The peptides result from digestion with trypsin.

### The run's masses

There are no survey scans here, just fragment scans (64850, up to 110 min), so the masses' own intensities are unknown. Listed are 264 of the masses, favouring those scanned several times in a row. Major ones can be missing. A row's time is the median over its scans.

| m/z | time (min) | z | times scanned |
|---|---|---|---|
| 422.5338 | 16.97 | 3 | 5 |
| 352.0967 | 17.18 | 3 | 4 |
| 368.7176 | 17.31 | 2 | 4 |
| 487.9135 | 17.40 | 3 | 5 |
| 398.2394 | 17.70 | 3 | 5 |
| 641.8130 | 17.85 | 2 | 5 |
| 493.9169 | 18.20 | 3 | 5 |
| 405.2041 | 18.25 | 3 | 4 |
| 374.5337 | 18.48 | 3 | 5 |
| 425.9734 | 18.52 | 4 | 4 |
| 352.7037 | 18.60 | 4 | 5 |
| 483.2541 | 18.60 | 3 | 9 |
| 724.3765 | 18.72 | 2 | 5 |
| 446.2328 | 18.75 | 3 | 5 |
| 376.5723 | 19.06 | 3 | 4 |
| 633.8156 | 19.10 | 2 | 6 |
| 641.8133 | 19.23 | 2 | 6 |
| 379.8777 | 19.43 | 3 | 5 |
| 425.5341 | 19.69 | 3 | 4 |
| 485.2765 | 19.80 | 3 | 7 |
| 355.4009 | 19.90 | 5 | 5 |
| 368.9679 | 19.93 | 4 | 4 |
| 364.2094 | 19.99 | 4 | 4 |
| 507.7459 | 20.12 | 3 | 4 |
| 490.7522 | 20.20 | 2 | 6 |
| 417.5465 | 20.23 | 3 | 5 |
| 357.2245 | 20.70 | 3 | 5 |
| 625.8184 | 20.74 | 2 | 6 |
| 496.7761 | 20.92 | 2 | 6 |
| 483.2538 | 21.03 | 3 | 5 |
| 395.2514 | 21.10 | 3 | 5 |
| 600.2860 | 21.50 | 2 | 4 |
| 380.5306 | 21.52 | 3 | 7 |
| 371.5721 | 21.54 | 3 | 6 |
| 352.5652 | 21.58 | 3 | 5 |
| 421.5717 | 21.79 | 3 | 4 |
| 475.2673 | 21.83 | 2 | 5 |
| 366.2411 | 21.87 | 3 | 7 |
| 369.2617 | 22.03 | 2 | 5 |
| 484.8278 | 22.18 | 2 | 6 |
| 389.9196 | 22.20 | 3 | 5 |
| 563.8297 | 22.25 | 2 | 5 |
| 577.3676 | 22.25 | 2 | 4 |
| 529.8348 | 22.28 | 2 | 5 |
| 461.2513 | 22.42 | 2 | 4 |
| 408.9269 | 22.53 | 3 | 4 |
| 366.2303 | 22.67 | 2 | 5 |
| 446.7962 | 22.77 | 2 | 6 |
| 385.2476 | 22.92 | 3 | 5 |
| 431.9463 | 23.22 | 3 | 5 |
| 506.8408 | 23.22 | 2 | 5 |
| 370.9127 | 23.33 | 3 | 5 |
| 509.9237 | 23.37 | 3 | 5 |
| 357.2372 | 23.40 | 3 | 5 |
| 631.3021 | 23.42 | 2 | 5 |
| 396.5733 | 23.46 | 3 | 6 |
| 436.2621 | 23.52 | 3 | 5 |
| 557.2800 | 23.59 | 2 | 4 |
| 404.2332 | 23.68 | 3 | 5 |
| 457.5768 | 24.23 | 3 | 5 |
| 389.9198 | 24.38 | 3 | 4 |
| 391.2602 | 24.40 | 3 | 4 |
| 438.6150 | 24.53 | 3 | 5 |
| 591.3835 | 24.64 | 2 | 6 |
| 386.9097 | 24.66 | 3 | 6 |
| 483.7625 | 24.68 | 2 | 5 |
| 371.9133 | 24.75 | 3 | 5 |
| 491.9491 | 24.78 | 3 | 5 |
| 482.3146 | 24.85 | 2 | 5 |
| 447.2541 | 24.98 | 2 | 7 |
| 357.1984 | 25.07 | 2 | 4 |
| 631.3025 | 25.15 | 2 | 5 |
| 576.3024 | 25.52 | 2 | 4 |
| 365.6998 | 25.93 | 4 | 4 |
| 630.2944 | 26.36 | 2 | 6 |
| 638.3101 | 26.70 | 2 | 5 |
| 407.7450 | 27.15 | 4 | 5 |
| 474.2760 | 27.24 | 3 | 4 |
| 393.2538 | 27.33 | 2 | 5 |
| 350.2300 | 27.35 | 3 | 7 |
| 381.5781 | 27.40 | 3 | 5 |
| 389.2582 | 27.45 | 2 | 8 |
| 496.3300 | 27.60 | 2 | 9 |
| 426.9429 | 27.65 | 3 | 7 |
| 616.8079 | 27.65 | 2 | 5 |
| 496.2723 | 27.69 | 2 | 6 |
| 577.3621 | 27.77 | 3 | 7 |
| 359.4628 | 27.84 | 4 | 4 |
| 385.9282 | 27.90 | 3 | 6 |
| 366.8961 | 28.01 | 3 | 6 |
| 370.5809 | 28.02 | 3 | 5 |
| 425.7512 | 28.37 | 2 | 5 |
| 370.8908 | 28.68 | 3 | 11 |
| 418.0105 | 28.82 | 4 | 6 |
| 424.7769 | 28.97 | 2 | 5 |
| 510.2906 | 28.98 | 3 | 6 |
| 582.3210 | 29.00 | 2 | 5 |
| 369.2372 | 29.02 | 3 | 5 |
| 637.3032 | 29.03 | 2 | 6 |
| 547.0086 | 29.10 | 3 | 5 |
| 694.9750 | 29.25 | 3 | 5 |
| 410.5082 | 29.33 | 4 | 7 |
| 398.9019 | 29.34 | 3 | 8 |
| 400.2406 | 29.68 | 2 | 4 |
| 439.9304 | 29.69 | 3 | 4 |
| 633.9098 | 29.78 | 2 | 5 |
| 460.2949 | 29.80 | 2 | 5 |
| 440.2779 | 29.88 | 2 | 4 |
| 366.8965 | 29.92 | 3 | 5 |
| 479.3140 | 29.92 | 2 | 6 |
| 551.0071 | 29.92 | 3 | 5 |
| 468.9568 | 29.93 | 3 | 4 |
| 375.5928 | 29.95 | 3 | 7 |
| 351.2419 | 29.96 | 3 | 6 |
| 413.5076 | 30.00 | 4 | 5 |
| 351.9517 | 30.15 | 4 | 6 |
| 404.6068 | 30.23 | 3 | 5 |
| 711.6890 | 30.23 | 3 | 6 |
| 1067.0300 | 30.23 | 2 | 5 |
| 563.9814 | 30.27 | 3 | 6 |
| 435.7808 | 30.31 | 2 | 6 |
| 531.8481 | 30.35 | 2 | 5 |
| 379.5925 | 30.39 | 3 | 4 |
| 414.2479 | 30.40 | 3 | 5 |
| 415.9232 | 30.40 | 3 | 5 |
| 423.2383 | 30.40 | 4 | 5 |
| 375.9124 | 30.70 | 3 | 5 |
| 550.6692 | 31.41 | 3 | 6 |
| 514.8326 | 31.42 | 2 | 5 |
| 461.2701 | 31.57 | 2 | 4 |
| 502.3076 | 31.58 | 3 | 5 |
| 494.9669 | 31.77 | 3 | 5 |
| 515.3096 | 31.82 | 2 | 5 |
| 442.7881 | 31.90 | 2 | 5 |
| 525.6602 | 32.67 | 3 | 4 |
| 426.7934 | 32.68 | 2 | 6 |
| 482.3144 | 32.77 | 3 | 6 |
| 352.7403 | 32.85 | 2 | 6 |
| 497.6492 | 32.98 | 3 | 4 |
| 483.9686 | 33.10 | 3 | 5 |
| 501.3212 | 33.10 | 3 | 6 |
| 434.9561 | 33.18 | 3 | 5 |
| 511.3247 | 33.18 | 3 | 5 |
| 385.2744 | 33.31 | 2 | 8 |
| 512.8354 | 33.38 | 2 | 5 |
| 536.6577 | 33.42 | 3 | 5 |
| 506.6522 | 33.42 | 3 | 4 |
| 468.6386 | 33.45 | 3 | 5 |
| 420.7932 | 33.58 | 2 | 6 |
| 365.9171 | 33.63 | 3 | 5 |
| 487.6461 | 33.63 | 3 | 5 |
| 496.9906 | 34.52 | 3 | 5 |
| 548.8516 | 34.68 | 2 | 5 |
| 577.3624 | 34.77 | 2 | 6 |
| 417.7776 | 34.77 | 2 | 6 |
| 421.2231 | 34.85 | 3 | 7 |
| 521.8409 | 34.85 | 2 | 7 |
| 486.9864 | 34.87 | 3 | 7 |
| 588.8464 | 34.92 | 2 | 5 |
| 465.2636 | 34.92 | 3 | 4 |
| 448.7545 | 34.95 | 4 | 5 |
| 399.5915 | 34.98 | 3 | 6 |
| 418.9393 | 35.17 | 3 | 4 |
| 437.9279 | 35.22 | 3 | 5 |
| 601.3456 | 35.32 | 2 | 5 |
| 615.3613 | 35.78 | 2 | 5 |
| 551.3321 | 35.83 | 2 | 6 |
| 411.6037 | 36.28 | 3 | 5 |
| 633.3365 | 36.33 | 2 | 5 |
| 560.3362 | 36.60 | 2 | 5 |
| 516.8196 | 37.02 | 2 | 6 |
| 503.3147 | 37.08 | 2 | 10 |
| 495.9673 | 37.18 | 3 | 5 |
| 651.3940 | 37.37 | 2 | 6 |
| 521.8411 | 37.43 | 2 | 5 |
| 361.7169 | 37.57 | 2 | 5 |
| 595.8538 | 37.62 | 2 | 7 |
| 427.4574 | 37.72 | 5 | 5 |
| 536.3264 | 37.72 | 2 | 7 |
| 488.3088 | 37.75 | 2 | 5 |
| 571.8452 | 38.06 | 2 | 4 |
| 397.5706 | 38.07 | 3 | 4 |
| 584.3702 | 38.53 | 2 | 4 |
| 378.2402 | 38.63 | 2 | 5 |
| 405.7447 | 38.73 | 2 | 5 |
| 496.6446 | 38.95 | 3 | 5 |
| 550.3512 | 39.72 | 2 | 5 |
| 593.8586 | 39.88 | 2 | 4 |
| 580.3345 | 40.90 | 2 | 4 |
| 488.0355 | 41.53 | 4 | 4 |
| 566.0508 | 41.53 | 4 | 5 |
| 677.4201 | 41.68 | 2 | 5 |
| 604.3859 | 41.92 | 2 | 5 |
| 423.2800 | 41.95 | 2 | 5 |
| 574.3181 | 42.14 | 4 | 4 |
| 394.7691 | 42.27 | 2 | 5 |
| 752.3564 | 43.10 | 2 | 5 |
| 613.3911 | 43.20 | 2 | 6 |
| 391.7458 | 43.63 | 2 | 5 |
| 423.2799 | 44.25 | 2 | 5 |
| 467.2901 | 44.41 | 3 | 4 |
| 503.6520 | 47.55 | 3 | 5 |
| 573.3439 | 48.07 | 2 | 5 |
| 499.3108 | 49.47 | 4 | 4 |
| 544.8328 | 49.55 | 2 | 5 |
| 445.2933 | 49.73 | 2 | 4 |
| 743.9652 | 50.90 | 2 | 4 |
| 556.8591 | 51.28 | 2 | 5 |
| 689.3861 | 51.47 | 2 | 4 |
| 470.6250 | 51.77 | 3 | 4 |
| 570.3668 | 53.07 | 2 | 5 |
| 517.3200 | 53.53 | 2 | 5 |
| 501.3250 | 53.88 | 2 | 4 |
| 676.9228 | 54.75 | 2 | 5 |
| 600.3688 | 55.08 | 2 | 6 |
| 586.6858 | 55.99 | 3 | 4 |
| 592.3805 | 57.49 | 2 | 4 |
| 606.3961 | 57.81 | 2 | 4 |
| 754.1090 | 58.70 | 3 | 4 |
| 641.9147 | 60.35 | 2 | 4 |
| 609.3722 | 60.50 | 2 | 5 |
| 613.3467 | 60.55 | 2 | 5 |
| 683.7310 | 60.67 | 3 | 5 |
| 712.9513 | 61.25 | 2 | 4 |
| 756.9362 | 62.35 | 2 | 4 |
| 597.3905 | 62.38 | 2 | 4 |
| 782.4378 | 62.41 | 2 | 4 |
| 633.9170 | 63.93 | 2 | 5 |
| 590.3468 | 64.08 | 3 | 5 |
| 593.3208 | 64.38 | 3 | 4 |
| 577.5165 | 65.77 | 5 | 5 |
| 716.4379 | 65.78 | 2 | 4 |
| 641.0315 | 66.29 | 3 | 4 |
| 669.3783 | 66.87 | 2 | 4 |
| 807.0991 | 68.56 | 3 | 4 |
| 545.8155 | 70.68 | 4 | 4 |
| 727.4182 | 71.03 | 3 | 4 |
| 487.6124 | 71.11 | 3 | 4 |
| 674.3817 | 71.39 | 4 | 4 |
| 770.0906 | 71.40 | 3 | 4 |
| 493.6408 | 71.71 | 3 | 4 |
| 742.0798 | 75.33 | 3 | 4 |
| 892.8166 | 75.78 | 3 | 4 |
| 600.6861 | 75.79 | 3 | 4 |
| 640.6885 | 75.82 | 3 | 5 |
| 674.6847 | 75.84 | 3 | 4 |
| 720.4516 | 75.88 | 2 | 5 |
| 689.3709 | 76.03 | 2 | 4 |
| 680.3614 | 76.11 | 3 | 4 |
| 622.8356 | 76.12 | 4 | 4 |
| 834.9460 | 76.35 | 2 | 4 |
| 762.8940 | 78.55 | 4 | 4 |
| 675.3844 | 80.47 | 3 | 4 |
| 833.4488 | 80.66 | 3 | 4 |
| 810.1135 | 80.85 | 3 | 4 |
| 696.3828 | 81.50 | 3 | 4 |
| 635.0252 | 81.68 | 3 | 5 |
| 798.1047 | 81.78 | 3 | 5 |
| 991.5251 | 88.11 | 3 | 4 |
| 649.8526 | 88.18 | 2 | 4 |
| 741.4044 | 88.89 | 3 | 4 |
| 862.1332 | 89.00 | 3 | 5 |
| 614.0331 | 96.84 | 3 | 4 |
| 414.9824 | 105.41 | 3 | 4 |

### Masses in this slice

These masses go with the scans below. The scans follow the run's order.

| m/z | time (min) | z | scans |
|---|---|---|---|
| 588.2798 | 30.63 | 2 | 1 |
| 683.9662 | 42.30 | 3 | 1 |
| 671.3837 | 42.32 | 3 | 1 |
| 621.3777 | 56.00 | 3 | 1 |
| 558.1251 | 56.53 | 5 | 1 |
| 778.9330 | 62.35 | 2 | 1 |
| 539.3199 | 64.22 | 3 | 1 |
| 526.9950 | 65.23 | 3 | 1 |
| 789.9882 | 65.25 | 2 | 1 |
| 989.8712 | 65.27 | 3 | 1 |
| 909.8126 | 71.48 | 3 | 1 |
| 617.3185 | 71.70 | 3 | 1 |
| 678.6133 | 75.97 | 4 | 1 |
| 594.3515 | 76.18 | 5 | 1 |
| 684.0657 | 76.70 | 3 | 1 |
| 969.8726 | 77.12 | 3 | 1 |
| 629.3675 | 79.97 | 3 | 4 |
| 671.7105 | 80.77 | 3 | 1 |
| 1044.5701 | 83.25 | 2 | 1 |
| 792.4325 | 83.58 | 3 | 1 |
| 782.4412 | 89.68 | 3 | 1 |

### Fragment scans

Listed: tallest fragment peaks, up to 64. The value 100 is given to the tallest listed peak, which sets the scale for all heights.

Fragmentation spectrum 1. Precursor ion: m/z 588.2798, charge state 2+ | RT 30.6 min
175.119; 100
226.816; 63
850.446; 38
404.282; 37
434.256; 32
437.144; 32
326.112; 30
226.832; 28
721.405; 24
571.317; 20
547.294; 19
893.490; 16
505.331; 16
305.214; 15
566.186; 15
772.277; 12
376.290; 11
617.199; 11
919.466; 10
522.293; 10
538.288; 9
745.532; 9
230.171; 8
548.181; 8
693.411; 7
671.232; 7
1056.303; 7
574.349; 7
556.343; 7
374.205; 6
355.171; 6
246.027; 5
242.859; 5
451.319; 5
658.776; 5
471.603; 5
Labelled peaks:
175.119: y1
326.112: y2
671.232: y5
772.277: y6
404.282: b1
505.331: b2
721.405: b4
850.446: b5
437.144: y3-H2O
566.186: y4-H2O
574.349: b3-H2O
376.290: a1
693.411: a4
305.214: cleaved tag
Candidates: {"[+304.2071]-VTSEEC[+47.9847]R": "90%"}

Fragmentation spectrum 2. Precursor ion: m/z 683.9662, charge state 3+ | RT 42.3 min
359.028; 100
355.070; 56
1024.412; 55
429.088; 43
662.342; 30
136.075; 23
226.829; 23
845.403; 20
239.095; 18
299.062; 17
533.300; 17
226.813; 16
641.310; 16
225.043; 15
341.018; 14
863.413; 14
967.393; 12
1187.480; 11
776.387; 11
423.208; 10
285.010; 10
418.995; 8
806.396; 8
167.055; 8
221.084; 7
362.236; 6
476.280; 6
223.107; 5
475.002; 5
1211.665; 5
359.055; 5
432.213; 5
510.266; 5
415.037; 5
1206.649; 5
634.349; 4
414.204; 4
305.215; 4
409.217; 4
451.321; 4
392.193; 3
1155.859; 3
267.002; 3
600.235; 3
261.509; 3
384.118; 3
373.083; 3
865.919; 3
Labelled peaks: no ion series assigned
Candidates: no reliable match

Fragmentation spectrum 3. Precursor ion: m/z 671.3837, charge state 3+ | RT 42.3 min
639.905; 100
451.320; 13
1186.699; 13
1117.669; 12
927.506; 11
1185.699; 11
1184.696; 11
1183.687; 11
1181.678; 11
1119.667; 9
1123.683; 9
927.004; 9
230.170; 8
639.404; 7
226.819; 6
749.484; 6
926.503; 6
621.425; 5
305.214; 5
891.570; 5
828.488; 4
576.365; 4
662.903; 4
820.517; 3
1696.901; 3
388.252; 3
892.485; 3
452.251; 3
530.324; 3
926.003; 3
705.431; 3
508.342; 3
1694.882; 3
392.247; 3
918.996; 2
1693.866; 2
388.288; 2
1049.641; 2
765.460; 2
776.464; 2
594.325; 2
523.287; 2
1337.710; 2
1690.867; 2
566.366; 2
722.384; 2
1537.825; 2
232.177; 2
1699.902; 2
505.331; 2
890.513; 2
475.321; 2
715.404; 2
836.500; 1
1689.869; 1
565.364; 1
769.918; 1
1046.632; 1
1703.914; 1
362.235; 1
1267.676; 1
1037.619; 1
Labelled peaks:
1337.710: y9
1537.825: y11
362.235: b1
475.321: b2
576.365: b3
305.214: cleaved tag
Candidates: {"[+304.2071]-GITVATNSNK[+304.2071]NER": "90%"}
Probable co-eluting peptide: [+304.2071]-M[+15.9949]AAGAGIK[+304.2071] [z=2] - y1 451.320, b2 523.287, b3 594.325, y3 621.425, b5 722.384, y5 749.484, y6 820.517, b7 892.485

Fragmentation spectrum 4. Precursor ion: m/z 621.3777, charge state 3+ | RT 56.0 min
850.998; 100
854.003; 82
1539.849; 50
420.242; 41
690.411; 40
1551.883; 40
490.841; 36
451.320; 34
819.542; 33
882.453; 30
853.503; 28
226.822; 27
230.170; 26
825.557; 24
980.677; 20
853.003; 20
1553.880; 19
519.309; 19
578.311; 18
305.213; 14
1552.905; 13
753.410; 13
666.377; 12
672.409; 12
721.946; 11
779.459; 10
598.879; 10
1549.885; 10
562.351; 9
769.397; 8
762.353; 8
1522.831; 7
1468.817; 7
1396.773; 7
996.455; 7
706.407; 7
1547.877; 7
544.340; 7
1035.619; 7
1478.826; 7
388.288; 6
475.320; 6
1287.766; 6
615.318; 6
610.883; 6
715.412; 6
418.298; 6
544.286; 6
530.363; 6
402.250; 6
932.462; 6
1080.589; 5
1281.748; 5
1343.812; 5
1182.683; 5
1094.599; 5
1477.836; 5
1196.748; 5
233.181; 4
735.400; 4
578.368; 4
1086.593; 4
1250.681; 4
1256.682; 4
Labelled peaks:
451.320: y1
980.677: y3
490.841: y3^2
1196.748: y5
598.879: y5^2
1343.812: y6
672.409: y6^2
721.946: y7^2
420.242: b1
519.309: b2
666.377: b3
753.410: b4
882.453: b5
706.407: b7^2
735.400: b4-H2O
305.213: cleaved tag
Candidates: {"[+304.2071]-DVFSEPK[+304.2071]K[+304.2071]": "99%"}

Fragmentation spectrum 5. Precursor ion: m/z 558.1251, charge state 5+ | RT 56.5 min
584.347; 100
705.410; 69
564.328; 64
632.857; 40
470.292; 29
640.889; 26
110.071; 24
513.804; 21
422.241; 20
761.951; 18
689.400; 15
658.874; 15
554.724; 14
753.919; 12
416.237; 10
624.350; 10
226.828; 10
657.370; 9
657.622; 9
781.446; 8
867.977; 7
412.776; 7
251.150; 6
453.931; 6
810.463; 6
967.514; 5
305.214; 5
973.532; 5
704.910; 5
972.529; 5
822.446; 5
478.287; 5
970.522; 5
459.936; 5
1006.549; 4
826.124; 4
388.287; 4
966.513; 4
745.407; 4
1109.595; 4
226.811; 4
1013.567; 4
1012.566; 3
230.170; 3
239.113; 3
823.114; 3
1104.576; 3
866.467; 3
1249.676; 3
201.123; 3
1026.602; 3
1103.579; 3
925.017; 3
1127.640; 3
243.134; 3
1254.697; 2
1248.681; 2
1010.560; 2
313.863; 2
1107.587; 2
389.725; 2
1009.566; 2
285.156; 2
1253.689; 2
Labelled peaks:
478.287: y5^2
1026.602: y6
513.804: y6^2
1127.640: y7
564.328: y7^2
632.857: y8^2
422.241: y8^3
689.400: y9^2
459.936: y9^3
753.919: y10^2
810.463: y11^2
867.977: y12^2
412.776: b2^2
470.292: b3^2
584.347: b5^2
640.889: b6^2
705.410: b7^2
761.951: b8^2
1009.566: y6-NH3
624.350: y8-NH3^2
745.407: y10-NH3^2
554.724: precursor-NH3^5
239.113: int. HT
243.134: int. IE
251.150: int. LH
110.071: Imm-H
305.214: cleaved tag
Candidates: {"[+304.2071]-SK[+304.2071]DIDIELHTAGQYK[+304.2071]R": "99%"}

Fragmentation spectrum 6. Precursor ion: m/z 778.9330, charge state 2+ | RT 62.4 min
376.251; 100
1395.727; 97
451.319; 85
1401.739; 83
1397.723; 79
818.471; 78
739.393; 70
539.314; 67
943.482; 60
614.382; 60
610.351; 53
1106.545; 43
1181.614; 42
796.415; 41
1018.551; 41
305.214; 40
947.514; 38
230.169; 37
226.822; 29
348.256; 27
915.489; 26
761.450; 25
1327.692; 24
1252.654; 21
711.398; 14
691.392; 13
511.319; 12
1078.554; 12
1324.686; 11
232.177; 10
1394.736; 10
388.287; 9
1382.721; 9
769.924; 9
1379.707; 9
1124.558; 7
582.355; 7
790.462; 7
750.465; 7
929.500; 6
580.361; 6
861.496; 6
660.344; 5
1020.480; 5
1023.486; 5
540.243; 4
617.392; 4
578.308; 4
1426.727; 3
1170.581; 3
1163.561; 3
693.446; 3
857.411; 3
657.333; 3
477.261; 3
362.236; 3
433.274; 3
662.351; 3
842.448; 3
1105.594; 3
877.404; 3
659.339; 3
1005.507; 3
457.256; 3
Labelled peaks:
451.319: y1
614.382: y2
761.450: y3
818.471: y4
947.514: y5
1018.551: y6
1181.614: y7
376.251: b1
539.314: b2
610.351: b3
739.393: b4
796.415: b5
943.482: b6
1106.545: b7
929.500: y5-H2O
348.256: a1
511.319: a2
582.355: a3
711.398: a4
915.489: a6
1078.554: a7
769.924: precursor-H2O^2
305.214: cleaved tag
Candidates: {"[+304.2071]-AYAEGFYK[+304.2071]": "99%"}

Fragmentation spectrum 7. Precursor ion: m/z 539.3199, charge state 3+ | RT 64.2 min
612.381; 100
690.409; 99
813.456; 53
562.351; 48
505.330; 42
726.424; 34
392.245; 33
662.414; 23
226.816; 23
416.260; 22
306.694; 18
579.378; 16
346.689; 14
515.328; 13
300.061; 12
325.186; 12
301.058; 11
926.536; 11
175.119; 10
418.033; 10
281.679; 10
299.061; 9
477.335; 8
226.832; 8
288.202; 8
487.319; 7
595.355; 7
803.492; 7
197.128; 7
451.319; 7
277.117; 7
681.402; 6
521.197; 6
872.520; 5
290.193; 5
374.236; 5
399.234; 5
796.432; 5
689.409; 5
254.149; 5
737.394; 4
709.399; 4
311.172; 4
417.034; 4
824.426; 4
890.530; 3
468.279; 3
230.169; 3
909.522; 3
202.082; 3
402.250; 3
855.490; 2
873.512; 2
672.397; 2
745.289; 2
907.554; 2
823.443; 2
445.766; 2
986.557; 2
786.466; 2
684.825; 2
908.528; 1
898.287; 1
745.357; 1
Labelled peaks:
175.119: y1
288.202: y2
416.260: y3
515.328: y4
612.381: y5
306.694: y5^2
726.424: y6
813.456: y7
926.536: y8
392.245: b1
505.330: b2
562.351: b3
690.409: b4
803.492: b5
890.530: b6
399.234: y3-NH3
595.355: y5-NH3
709.399: y6-NH3
796.432: y7-NH3
908.528: y8-H2O
487.319: b2-H2O
672.397: b4-H2O
786.466: b5-NH3
872.520: b6-H2O
986.557: b7-H2O
477.335: a2
662.414: a4
197.128: int. PV
202.082: int. SN
311.172: int. NPV
325.186: int. PVQ
Candidates: {"[+304.2071]-SIGQLSNPVQIR": "99%"}

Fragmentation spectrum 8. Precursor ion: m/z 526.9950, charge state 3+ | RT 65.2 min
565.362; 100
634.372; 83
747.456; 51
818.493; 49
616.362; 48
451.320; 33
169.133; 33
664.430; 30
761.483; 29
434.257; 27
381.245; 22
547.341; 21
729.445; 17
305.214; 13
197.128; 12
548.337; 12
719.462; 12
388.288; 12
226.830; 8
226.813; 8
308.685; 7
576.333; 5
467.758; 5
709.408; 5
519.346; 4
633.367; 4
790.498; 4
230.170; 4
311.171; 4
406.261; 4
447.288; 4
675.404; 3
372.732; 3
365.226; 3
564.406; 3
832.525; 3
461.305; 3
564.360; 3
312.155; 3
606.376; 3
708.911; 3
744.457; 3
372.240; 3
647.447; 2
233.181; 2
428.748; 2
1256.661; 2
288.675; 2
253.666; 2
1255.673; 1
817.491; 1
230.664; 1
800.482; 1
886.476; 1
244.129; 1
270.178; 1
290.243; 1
Labelled peaks:
451.320: y1
565.362: y2
664.430: y3
761.483: y4
381.245: y4^2
832.525: y5
434.257: b1
547.341: b2
634.372: b3
747.456: b4
818.493: b5
548.337: y2-NH3
744.457: y4-NH3
372.732: y4-NH3^2
564.360: y8-H2O^2
616.362: b3-H2O
729.445: b4-H2O
800.482: b5-H2O
406.261: a1
519.346: a2
606.376: a3
719.462: a4
790.498: a5
169.133: int. PV-CO
197.128: int. PV
311.171: int. PVN
305.214: cleaved tag
Candidates: {"[+304.2071]-EISLAPVNK[+304.2071]": "99%"}

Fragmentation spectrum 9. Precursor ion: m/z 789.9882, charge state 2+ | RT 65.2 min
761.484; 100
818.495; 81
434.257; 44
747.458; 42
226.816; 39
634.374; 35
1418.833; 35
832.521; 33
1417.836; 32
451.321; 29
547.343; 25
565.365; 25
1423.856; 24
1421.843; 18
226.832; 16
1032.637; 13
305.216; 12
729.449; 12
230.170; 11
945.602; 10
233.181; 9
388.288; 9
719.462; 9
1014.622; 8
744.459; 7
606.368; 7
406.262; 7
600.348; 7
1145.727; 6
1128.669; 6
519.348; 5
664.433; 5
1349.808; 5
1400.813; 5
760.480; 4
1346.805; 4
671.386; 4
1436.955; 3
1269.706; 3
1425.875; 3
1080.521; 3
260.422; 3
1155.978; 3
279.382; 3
Same neutral mass as scan 8, at another charge and at about the same time. The peaks in common include that scan's b3, b4, b5, y1, y2, y3, y4 and y5.
Labelled peaks:
451.321: y1
565.365: y2
664.433: y3
761.484: y4
832.521: y5
945.602: y6
1032.637: y7
1145.727: y8
434.257: b1
547.343: b2
634.374: b3
747.458: b4
818.495: b5
1014.622: b7
1128.669: b8
744.459: y4-NH3
729.449: b4-H2O
406.262: a1
519.348: a2
719.462: a4
305.216: cleaved tag
Candidates: {"[+304.2071]-EISLAPVNK[+304.2071]": "99%"}

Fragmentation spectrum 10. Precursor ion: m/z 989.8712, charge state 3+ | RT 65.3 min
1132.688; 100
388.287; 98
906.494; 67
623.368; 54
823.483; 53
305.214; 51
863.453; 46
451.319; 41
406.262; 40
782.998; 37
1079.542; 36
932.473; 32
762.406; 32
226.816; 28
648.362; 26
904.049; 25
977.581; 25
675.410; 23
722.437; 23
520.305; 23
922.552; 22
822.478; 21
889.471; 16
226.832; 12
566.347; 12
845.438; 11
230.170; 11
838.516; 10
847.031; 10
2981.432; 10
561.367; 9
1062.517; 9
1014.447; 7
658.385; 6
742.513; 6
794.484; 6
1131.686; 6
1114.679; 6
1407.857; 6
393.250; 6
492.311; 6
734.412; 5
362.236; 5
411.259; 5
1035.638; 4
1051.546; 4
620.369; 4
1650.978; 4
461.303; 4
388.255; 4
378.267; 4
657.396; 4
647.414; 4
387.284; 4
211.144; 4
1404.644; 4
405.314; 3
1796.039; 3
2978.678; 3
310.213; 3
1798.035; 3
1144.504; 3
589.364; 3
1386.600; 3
Labelled peaks:
451.319: y1
566.347: y2
623.368: y3
722.437: y4
823.483: y5
922.552: y6
1035.638: y7
1132.688: y8
782.998: y9^2
847.031: y10^2
904.049: y11^2
977.581: y12^2
406.262: b1
520.305: b2
648.362: b3
762.406: b4
863.453: b5
1014.447: b6
1114.679: y8-H2O
838.516: y10-NH3^2
845.438: b5-H2O
1386.600: b9-NH3
378.267: a1
492.311: a2
620.369: a3
734.412: a4
211.144: int. PI
310.213: int. PIV
411.259: int. PIVT
561.367: int. QK[+304.2071]
675.410: int. NQK[+304.2071]
742.513: int. K[+304.2071]PIV
822.478: int. FNQK[+304.2071]
305.214: cleaved tag
Candidates: {"[+304.2071]-TNQNTC[+47.9847]FNQK[+304.2071]PIVTVGDK[+304.2071]": "90%"}

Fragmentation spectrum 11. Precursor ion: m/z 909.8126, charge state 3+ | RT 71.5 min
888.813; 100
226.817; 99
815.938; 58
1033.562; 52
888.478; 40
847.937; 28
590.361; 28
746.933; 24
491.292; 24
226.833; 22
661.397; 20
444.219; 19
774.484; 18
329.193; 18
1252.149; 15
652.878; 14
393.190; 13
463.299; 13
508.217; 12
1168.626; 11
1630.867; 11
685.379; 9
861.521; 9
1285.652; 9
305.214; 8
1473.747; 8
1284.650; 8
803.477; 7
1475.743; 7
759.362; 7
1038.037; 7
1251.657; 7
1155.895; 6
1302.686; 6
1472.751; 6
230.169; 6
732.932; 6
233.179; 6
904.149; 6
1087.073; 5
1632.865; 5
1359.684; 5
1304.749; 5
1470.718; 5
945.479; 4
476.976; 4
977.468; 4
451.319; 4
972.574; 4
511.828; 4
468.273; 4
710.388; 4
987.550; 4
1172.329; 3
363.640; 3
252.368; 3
Labelled peaks:
393.190: y3
508.217: y4
847.937: y12^2
977.468: y15^2
491.292: b1
590.361: b2
661.397: b3
774.484: b4
861.521: b5
1033.562: b7
1359.684: b10
329.193: y3-CH4SO
444.219: y4-CH4SO
759.362: y7-CH4SO
1304.749: y9-CH4SO
1630.867: y12-CH4SO
815.938: y12-CH4SO^2
945.479: y15-CH4SO^2
463.299: a1
888.478: precursor-CH4SO^3
305.214: cleaved tag
888.813: precursor-CH4SO^3 13C
Candidates: {"[+304.2071]-WVALSGDPNDIK[+304.2071]VTDDAM[+15.9949]R": "99%"}

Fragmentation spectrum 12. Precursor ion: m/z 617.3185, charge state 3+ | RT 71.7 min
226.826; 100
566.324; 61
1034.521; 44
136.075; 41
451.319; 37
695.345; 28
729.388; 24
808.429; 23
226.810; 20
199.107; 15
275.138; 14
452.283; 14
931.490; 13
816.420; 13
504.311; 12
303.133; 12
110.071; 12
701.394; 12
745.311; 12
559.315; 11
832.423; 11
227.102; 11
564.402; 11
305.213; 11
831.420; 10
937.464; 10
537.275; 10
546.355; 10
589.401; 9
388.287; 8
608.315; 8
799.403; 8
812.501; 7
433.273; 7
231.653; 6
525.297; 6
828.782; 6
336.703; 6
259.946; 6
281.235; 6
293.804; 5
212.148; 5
Labelled peaks:
537.275: y4
608.315: y5
695.345: y6
808.429: y7
937.464: y8
1034.521: y9
452.283: b1
566.324: b2
729.388: b3
816.420: b4
701.394: a3
199.107: int. PE-CO
227.102: int. PE
136.075: Imm-Y
305.213: cleaved tag
Candidates: {"[+304.2071]-FNYSPELSASFQR": "99%"}

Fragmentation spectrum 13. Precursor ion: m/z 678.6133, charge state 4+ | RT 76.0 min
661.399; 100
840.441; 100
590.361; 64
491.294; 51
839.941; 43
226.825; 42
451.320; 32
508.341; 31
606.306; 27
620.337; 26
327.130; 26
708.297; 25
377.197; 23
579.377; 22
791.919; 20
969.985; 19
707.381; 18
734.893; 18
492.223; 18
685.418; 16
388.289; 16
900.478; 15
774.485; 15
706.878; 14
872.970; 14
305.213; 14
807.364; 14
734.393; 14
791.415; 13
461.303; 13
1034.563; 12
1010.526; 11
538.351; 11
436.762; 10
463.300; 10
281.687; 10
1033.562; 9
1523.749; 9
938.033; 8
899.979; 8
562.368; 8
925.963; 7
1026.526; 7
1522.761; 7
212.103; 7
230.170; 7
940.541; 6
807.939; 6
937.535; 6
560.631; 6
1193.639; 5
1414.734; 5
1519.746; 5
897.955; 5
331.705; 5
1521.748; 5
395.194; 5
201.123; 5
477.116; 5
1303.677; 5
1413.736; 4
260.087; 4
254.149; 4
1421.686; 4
Relative to scan 11, this peptide measures about 15.99 Da lighter. Recurring here: scan 11's b1, b2, b3, b4 and b7. Moved by the same mass, divided by the ion's charge: that scan's y3 to 377.197, y4 to 492.223, y12^2 to 839.941.
Labelled peaks:
377.197: y3
492.223: y4
708.297: y6
807.364: y7
620.337: y8^2
734.393: y10^2
791.415: y11^2
839.941: y12^2
925.963: y14^2
491.294: b1
590.361: b2
661.399: b3
774.485: b4
1033.562: b7
463.300: a1
562.368: a2
201.123: int. LS
212.103: int. PN
260.087: int. SGD
327.130: int. DPN
305.213: cleaved tag
734.893: y10^2 13C
791.919: y11^2 13C
Candidates: {"[+304.2071]-WVALSGDPNDIK[+304.2071]VTDDAMR": "99%"}

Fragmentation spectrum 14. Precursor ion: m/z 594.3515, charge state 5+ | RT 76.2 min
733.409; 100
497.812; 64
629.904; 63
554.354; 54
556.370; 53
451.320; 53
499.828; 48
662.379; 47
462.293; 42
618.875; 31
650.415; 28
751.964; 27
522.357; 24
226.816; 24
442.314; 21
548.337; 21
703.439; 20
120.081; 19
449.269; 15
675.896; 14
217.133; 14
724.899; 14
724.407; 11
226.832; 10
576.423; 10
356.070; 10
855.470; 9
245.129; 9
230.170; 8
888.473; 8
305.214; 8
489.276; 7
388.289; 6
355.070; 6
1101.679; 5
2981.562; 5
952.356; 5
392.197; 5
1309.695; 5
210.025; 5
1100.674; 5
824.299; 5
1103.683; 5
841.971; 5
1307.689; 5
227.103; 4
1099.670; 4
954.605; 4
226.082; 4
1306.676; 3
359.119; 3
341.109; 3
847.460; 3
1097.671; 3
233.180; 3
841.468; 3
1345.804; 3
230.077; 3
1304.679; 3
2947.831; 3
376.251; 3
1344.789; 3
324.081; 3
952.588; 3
Labelled peaks:
451.320: y1
442.314: y2^2
499.828: y3^2
556.370: y4^2
629.904: y5^2
703.439: y6^2
751.964: y7^2
376.251: b1
462.293: b3^2
497.812: b4^2
554.354: b5^2
618.875: b6^2
675.896: b7^2
733.409: b8^2
855.470: b10^2
724.407: b8-H2O^2
724.899: b8-NH3^2
217.133: int. PF-CO
230.077: int. ND
245.129: int. PF
341.109: int. END-H2O
359.119: int. END
392.197: int. PFF
548.337: int. K[+304.2071]D
120.081: Imm-F
305.214: cleaved tag
Candidates: {"[+304.2071]-AK[+304.2071]DALENDPFFLDK[+304.2071]K[+304.2071]": "99%"}

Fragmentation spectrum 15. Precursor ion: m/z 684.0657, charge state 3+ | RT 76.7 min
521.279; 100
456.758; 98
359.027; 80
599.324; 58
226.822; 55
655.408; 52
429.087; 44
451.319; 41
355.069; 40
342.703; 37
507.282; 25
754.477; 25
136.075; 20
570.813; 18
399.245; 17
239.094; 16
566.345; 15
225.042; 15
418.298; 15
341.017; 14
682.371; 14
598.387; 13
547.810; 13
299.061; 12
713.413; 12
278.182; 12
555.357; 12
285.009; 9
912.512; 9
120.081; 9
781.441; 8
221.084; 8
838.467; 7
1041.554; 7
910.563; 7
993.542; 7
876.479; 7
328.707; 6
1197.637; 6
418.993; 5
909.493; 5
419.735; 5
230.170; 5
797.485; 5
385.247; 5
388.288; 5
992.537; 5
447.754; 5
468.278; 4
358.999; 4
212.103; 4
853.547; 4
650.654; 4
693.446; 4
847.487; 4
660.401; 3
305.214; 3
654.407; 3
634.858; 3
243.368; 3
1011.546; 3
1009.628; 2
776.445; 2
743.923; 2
Labelled peaks:
451.319: y1
598.387: y2
655.408: y3
754.477: y4
853.547: y5
910.563: y6
1009.628: y7
418.298: b1
555.357: b2
278.182: b2^2
342.703: b3^2
797.485: b4
399.245: b4^2
912.512: b5
456.758: b5^2
1041.554: b6
521.279: b6^2
570.813: b7^2
1197.637: b8
599.324: b8^2
447.754: b5-H2O^2
120.081: Imm-F
305.214: cleaved tag
Candidates: {"[+304.2071]-LHELDEVGVVGFK[+304.2071]": "99%"}

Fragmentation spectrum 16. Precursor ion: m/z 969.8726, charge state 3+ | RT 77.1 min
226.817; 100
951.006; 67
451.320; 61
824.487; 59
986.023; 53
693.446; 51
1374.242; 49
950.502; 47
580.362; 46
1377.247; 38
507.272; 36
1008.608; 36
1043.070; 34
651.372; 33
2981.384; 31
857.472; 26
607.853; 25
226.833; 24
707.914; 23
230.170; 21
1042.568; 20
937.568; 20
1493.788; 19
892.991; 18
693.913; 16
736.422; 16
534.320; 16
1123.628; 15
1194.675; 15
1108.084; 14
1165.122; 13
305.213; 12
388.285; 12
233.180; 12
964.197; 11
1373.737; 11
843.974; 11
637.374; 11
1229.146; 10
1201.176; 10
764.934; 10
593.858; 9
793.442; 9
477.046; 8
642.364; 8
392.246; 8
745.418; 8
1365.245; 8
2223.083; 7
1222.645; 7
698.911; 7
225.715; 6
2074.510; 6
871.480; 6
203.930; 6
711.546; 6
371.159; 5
Labelled peaks:
451.320: y1
580.362: y2
693.446: y3
824.487: y4
937.568: y5
1008.608: y6
1123.628: y7
1194.675: y8
1493.788: y12
1201.176: y18^2
392.246: b1
507.272: b2
534.320: b5^2
607.853: b6^2
651.372: b7^2
707.914: b8^2
736.422: b9^2
764.934: b10^2
793.442: b11^2
857.472: b12^2
892.991: b13^2
950.502: b14^2
986.023: b15^2
1042.568: b16^2
1108.084: b17^2
1229.146: b19^2
642.364: b7-H2O^2
698.911: b8-H2O^2
964.197: precursor-NH3^3
305.213: cleaved tag
951.006: b14^2 13C
1043.070: b16^2 13C
Candidates: {"[+304.2071]-SDGK[+304.2071]AFSIGGGQADALMLEK[+304.2071]": "99%"}

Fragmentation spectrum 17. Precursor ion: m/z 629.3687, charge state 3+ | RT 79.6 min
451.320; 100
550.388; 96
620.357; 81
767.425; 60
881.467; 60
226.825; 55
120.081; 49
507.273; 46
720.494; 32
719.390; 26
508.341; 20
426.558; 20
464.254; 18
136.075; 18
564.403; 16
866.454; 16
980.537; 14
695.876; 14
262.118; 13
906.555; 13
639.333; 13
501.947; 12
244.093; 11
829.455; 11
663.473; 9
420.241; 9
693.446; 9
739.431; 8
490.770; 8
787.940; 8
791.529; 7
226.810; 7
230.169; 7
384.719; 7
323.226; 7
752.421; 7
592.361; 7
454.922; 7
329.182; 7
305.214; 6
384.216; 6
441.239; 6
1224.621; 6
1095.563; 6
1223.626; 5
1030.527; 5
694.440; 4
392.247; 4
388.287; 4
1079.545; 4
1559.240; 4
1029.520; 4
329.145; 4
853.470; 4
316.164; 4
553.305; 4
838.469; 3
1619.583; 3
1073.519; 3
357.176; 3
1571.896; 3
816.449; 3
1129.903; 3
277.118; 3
Labelled peaks:
451.320: y1
550.388: y2
663.473: y3
720.494: y4
791.529: y5
906.555: y6
392.247: b1
507.273: b2
620.357: b3
767.425: b4
881.467: b5
980.537: b6
1095.563: b7
1223.626: b9
592.361: a3
739.431: a4
853.470: a5
244.093: int. N[+0.9840]AG
262.118: int. FN
329.145: int. NVN[+0.9840]
357.176: int. N[+0.9840]AGI
120.081: Imm-F
305.214: cleaved tag
1224.621: b9 13C
Candidates: {"[+304.2071]-SDLFNVN[+0.9840]AGIVK[+304.2071]": "99%"}

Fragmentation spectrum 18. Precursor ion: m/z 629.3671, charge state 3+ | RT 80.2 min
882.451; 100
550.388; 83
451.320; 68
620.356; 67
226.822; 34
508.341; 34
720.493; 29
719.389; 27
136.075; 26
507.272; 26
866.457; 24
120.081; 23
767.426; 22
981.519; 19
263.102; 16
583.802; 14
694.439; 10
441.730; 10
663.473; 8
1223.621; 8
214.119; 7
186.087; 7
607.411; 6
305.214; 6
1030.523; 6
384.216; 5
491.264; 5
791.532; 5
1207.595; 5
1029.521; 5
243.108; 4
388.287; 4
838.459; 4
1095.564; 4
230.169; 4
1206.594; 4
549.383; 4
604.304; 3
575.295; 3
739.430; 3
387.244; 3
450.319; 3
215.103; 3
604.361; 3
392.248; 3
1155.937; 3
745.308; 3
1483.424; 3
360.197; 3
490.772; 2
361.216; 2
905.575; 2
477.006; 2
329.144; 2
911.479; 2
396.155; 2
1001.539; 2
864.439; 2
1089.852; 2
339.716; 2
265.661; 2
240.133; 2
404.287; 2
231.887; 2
The same precursor as scan 17. A modification may sit on another residue here, which would move the fragments between the two sites. The peaks in common include scan 17's b4, b7, b9, y1, y2, y3, y4 and y5.
Labelled peaks:
451.320: y1
550.388: y2
663.473: y3
720.493: y4
791.532: y5
905.575: y6
392.248: b1
507.272: b2
620.356: b3
767.426: b4
882.451: b5
981.519: b6
1095.564: b7
1223.621: b9
864.439: b5-H2O
1206.594: b9-NH3
739.430: a4
186.087: int. NA
214.119: int. VN
215.103: int. N[+0.9840]V
243.108: int. NAG
263.102: int. FN[+0.9840]
329.144: int. N[+0.9840]VN
120.081: Imm-F
305.214: cleaved tag
1207.595: b9-NH3 13C
Candidates: {"[+304.2071]-SDLFN[+0.9840]VNAGIVK[+304.2071]": "99%"}

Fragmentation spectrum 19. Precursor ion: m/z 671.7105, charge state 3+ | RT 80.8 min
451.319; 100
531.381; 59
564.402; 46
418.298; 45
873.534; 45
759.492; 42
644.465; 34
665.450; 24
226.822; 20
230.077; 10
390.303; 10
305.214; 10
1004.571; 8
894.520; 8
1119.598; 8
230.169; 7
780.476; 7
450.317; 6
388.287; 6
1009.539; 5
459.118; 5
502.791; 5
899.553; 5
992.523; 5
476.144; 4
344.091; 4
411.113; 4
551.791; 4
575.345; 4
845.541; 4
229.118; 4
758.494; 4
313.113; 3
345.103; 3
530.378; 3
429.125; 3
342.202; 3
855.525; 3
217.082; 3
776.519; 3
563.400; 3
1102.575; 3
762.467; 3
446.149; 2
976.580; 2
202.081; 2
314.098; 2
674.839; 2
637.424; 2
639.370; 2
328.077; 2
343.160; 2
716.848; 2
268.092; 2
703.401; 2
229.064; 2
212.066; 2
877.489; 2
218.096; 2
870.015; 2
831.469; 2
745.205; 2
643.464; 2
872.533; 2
Labelled peaks:
451.319: y1
564.402: y2
665.450: y3
780.476: y4
894.520: y5
1009.539: y6
418.298: b1
531.381: b2
644.465: b3
759.492: b4
873.534: b5
1004.571: b6
1119.598: b7
762.467: y4-H2O
877.489: y5-NH3
992.523: y6-NH3
855.525: b5-H2O
1102.575: b7-NH3
390.303: a1
845.541: a5
976.580: a6
202.081: int. DN-CO
217.082: int. DT
229.118: int. LD
230.077: int. DN
342.202: int. LLD
343.160: int. LDN
345.103: int. DND
446.149: int. DNDT
476.144: int. DNMD
305.214: cleaved tag
Candidates: {"[+304.2071]-ILLDNMDNDTLK[+304.2071]": "99%"}

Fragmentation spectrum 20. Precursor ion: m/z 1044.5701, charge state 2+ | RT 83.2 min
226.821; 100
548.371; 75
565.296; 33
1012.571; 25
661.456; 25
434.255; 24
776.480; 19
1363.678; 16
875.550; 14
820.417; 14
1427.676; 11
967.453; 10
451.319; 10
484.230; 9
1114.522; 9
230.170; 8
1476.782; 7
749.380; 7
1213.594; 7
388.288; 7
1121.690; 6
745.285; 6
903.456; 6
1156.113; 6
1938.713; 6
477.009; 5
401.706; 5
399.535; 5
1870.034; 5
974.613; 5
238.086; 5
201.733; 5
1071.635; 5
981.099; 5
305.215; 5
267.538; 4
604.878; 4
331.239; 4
Labelled peaks:
451.319: y1
548.371: y2
661.456: y3
776.480: y4
875.550: y5
974.613: y6
1121.690: y7
434.255: b1
565.296: b2
749.380: b4
820.417: b5
967.453: b6
1114.522: b7
1213.594: b8
1427.676: b10
903.456: b6-CH4SO
1363.678: b10-CH4SO
1012.571: precursor-CH4SO^2
305.215: cleaved tag
Candidates: {"[+304.2071]-EMPSAM[+15.9949]FVVDLPK[+304.2071]": "99%"}

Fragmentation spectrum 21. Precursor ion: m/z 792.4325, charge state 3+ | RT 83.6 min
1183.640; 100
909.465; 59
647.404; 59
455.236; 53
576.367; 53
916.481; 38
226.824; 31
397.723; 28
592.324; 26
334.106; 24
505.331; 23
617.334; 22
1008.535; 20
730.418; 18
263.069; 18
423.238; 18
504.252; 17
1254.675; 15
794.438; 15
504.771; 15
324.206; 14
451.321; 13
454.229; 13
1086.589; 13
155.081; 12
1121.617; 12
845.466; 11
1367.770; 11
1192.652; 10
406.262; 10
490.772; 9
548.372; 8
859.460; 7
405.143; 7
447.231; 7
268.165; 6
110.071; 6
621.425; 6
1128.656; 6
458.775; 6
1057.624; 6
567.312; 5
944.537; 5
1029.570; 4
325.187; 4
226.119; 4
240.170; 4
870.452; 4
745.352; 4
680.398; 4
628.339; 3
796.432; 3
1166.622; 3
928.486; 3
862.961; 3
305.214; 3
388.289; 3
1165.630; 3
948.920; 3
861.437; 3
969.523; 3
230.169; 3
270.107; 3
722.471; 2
Labelled peaks:
447.231: y4
504.252: y5
617.334: y6
730.418: y7
859.460: y8
916.481: y9
1029.570: y10
1086.589: y11
1183.640: y12
592.324: y12^2
1254.675: y13
1367.770: y14
406.262: b1
505.331: b2
576.367: b3
647.404: b4
794.438: b5
909.465: b6
1008.535: b7
1121.617: b8
1192.652: b9
1165.630: y12-H2O
1166.622: y12-NH3
845.466: b6-CH4SO
944.537: b7-CH4SO
1057.624: b8-CH4SO
1128.656: b9-CH4SO
548.372: a3
155.081: int. PG
226.119: int. APG
263.069: int. M[+15.9949]D
268.165: int. PGI
325.187: int. PGIG
334.106: int. AM[+15.9949]D
405.143: int. AAM[+15.9949]D
454.229: int. PGIGE
567.312: int. PGIGEI
305.214: cleaved tag
Candidates: {"[+304.2071]-TVAAM[+15.9949]DVLAPGIGEIIGGSQR": "99%"}

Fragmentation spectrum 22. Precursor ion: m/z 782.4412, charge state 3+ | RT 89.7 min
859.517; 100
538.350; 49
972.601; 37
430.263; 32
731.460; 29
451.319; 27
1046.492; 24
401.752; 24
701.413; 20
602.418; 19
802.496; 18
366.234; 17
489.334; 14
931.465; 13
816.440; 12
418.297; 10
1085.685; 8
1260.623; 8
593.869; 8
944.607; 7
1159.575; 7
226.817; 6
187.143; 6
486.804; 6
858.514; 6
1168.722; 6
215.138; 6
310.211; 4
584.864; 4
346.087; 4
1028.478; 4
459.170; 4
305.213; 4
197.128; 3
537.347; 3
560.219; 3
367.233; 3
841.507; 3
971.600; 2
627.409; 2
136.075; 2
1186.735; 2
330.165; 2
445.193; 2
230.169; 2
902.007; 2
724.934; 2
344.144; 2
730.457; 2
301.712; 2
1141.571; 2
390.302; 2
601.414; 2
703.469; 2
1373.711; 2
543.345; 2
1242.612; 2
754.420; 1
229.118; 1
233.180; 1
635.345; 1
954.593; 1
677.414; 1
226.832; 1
Labelled peaks:
451.319: y1
538.350: y2
701.413: y3
816.440: y4
931.465: y5
1046.492: y6
1159.575: y7
1260.623: y8
1373.711: y9
418.297: b1
489.334: b2
602.418: b3
731.460: b4
802.496: b5
859.517: b6
972.601: b7
1085.685: b8
1186.735: b9
1028.478: y6-H2O
1141.571: y7-H2O
1242.612: y8-H2O
841.507: b6-H2O
954.593: b7-H2O
1168.722: b9-H2O
390.302: a1
703.469: a4
944.607: a7
187.143: int. LT-CO
197.128: int. LT-H2O
215.138: int. LT
229.118: int. LD
330.165: int. TLD
344.144: int. LDD
346.087: int. DDD
445.193: int. TLDD
459.170: int. LDDD
136.075: Imm-Y
305.213: cleaved tag
Candidates: {"[+304.2071]-LALEAGLLTLDDDYSK[+304.2071]": "99%"}

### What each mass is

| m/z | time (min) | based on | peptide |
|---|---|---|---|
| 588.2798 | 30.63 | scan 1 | [+304.2071]-VTSEEC[+47.9847]R |
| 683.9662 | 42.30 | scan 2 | no label |
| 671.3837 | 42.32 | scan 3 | [+304.2071]-GITVATNSNK[+304.2071]NER |
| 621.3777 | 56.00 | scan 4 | [+304.2071]-DVFSEPK[+304.2071]K[+304.2071] |
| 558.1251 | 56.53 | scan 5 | [+304.2071]-SK[+304.2071]DIDIELHTAGQYK[+304.2071]R |
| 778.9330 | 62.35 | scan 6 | [+304.2071]-AYAEGFYK[+304.2071] |
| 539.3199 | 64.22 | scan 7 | [+304.2071]-SIGQLSNPVQIR |
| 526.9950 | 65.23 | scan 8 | [+304.2071]-EISLAPVNK[+304.2071] |
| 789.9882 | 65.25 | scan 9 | [+304.2071]-EISLAPVNK[+304.2071] |
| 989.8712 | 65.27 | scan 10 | [+304.2071]-TNQNTC[+47.9847]FNQK[+304.2071]PIVTVGDK[+304.2071] |
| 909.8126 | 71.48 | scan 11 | [+304.2071]-WVALSGDPNDIK[+304.2071]VTDDAM[+15.9949]R |
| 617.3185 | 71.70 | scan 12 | [+304.2071]-FNYSPELSASFQR |
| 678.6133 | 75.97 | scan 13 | [+304.2071]-WVALSGDPNDIK[+304.2071]VTDDAMR |
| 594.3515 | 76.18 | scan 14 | [+304.2071]-AK[+304.2071]DALENDPFFLDK[+304.2071]K[+304.2071] |
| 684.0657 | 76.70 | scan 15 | [+304.2071]-LHELDEVGVVGFK[+304.2071] |
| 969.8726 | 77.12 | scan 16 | [+304.2071]-SDGK[+304.2071]AFSIGGGQADALMLEK[+304.2071] |
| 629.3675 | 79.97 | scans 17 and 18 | [+304.2071]-SDLFN[+0.9840]VNAGIVK[+304.2071] |
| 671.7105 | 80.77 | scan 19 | [+304.2071]-ILLDNMDNDTLK[+304.2071] |
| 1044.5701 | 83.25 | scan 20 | [+304.2071]-EMPSAM[+15.9949]FVVDLPK[+304.2071] |
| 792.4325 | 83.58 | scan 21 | [+304.2071]-TVAAM[+15.9949]DVLAPGIGEIIGGSQR |
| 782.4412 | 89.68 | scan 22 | [+304.2071]-LALEAGLLTLDDDYSK[+304.2071] |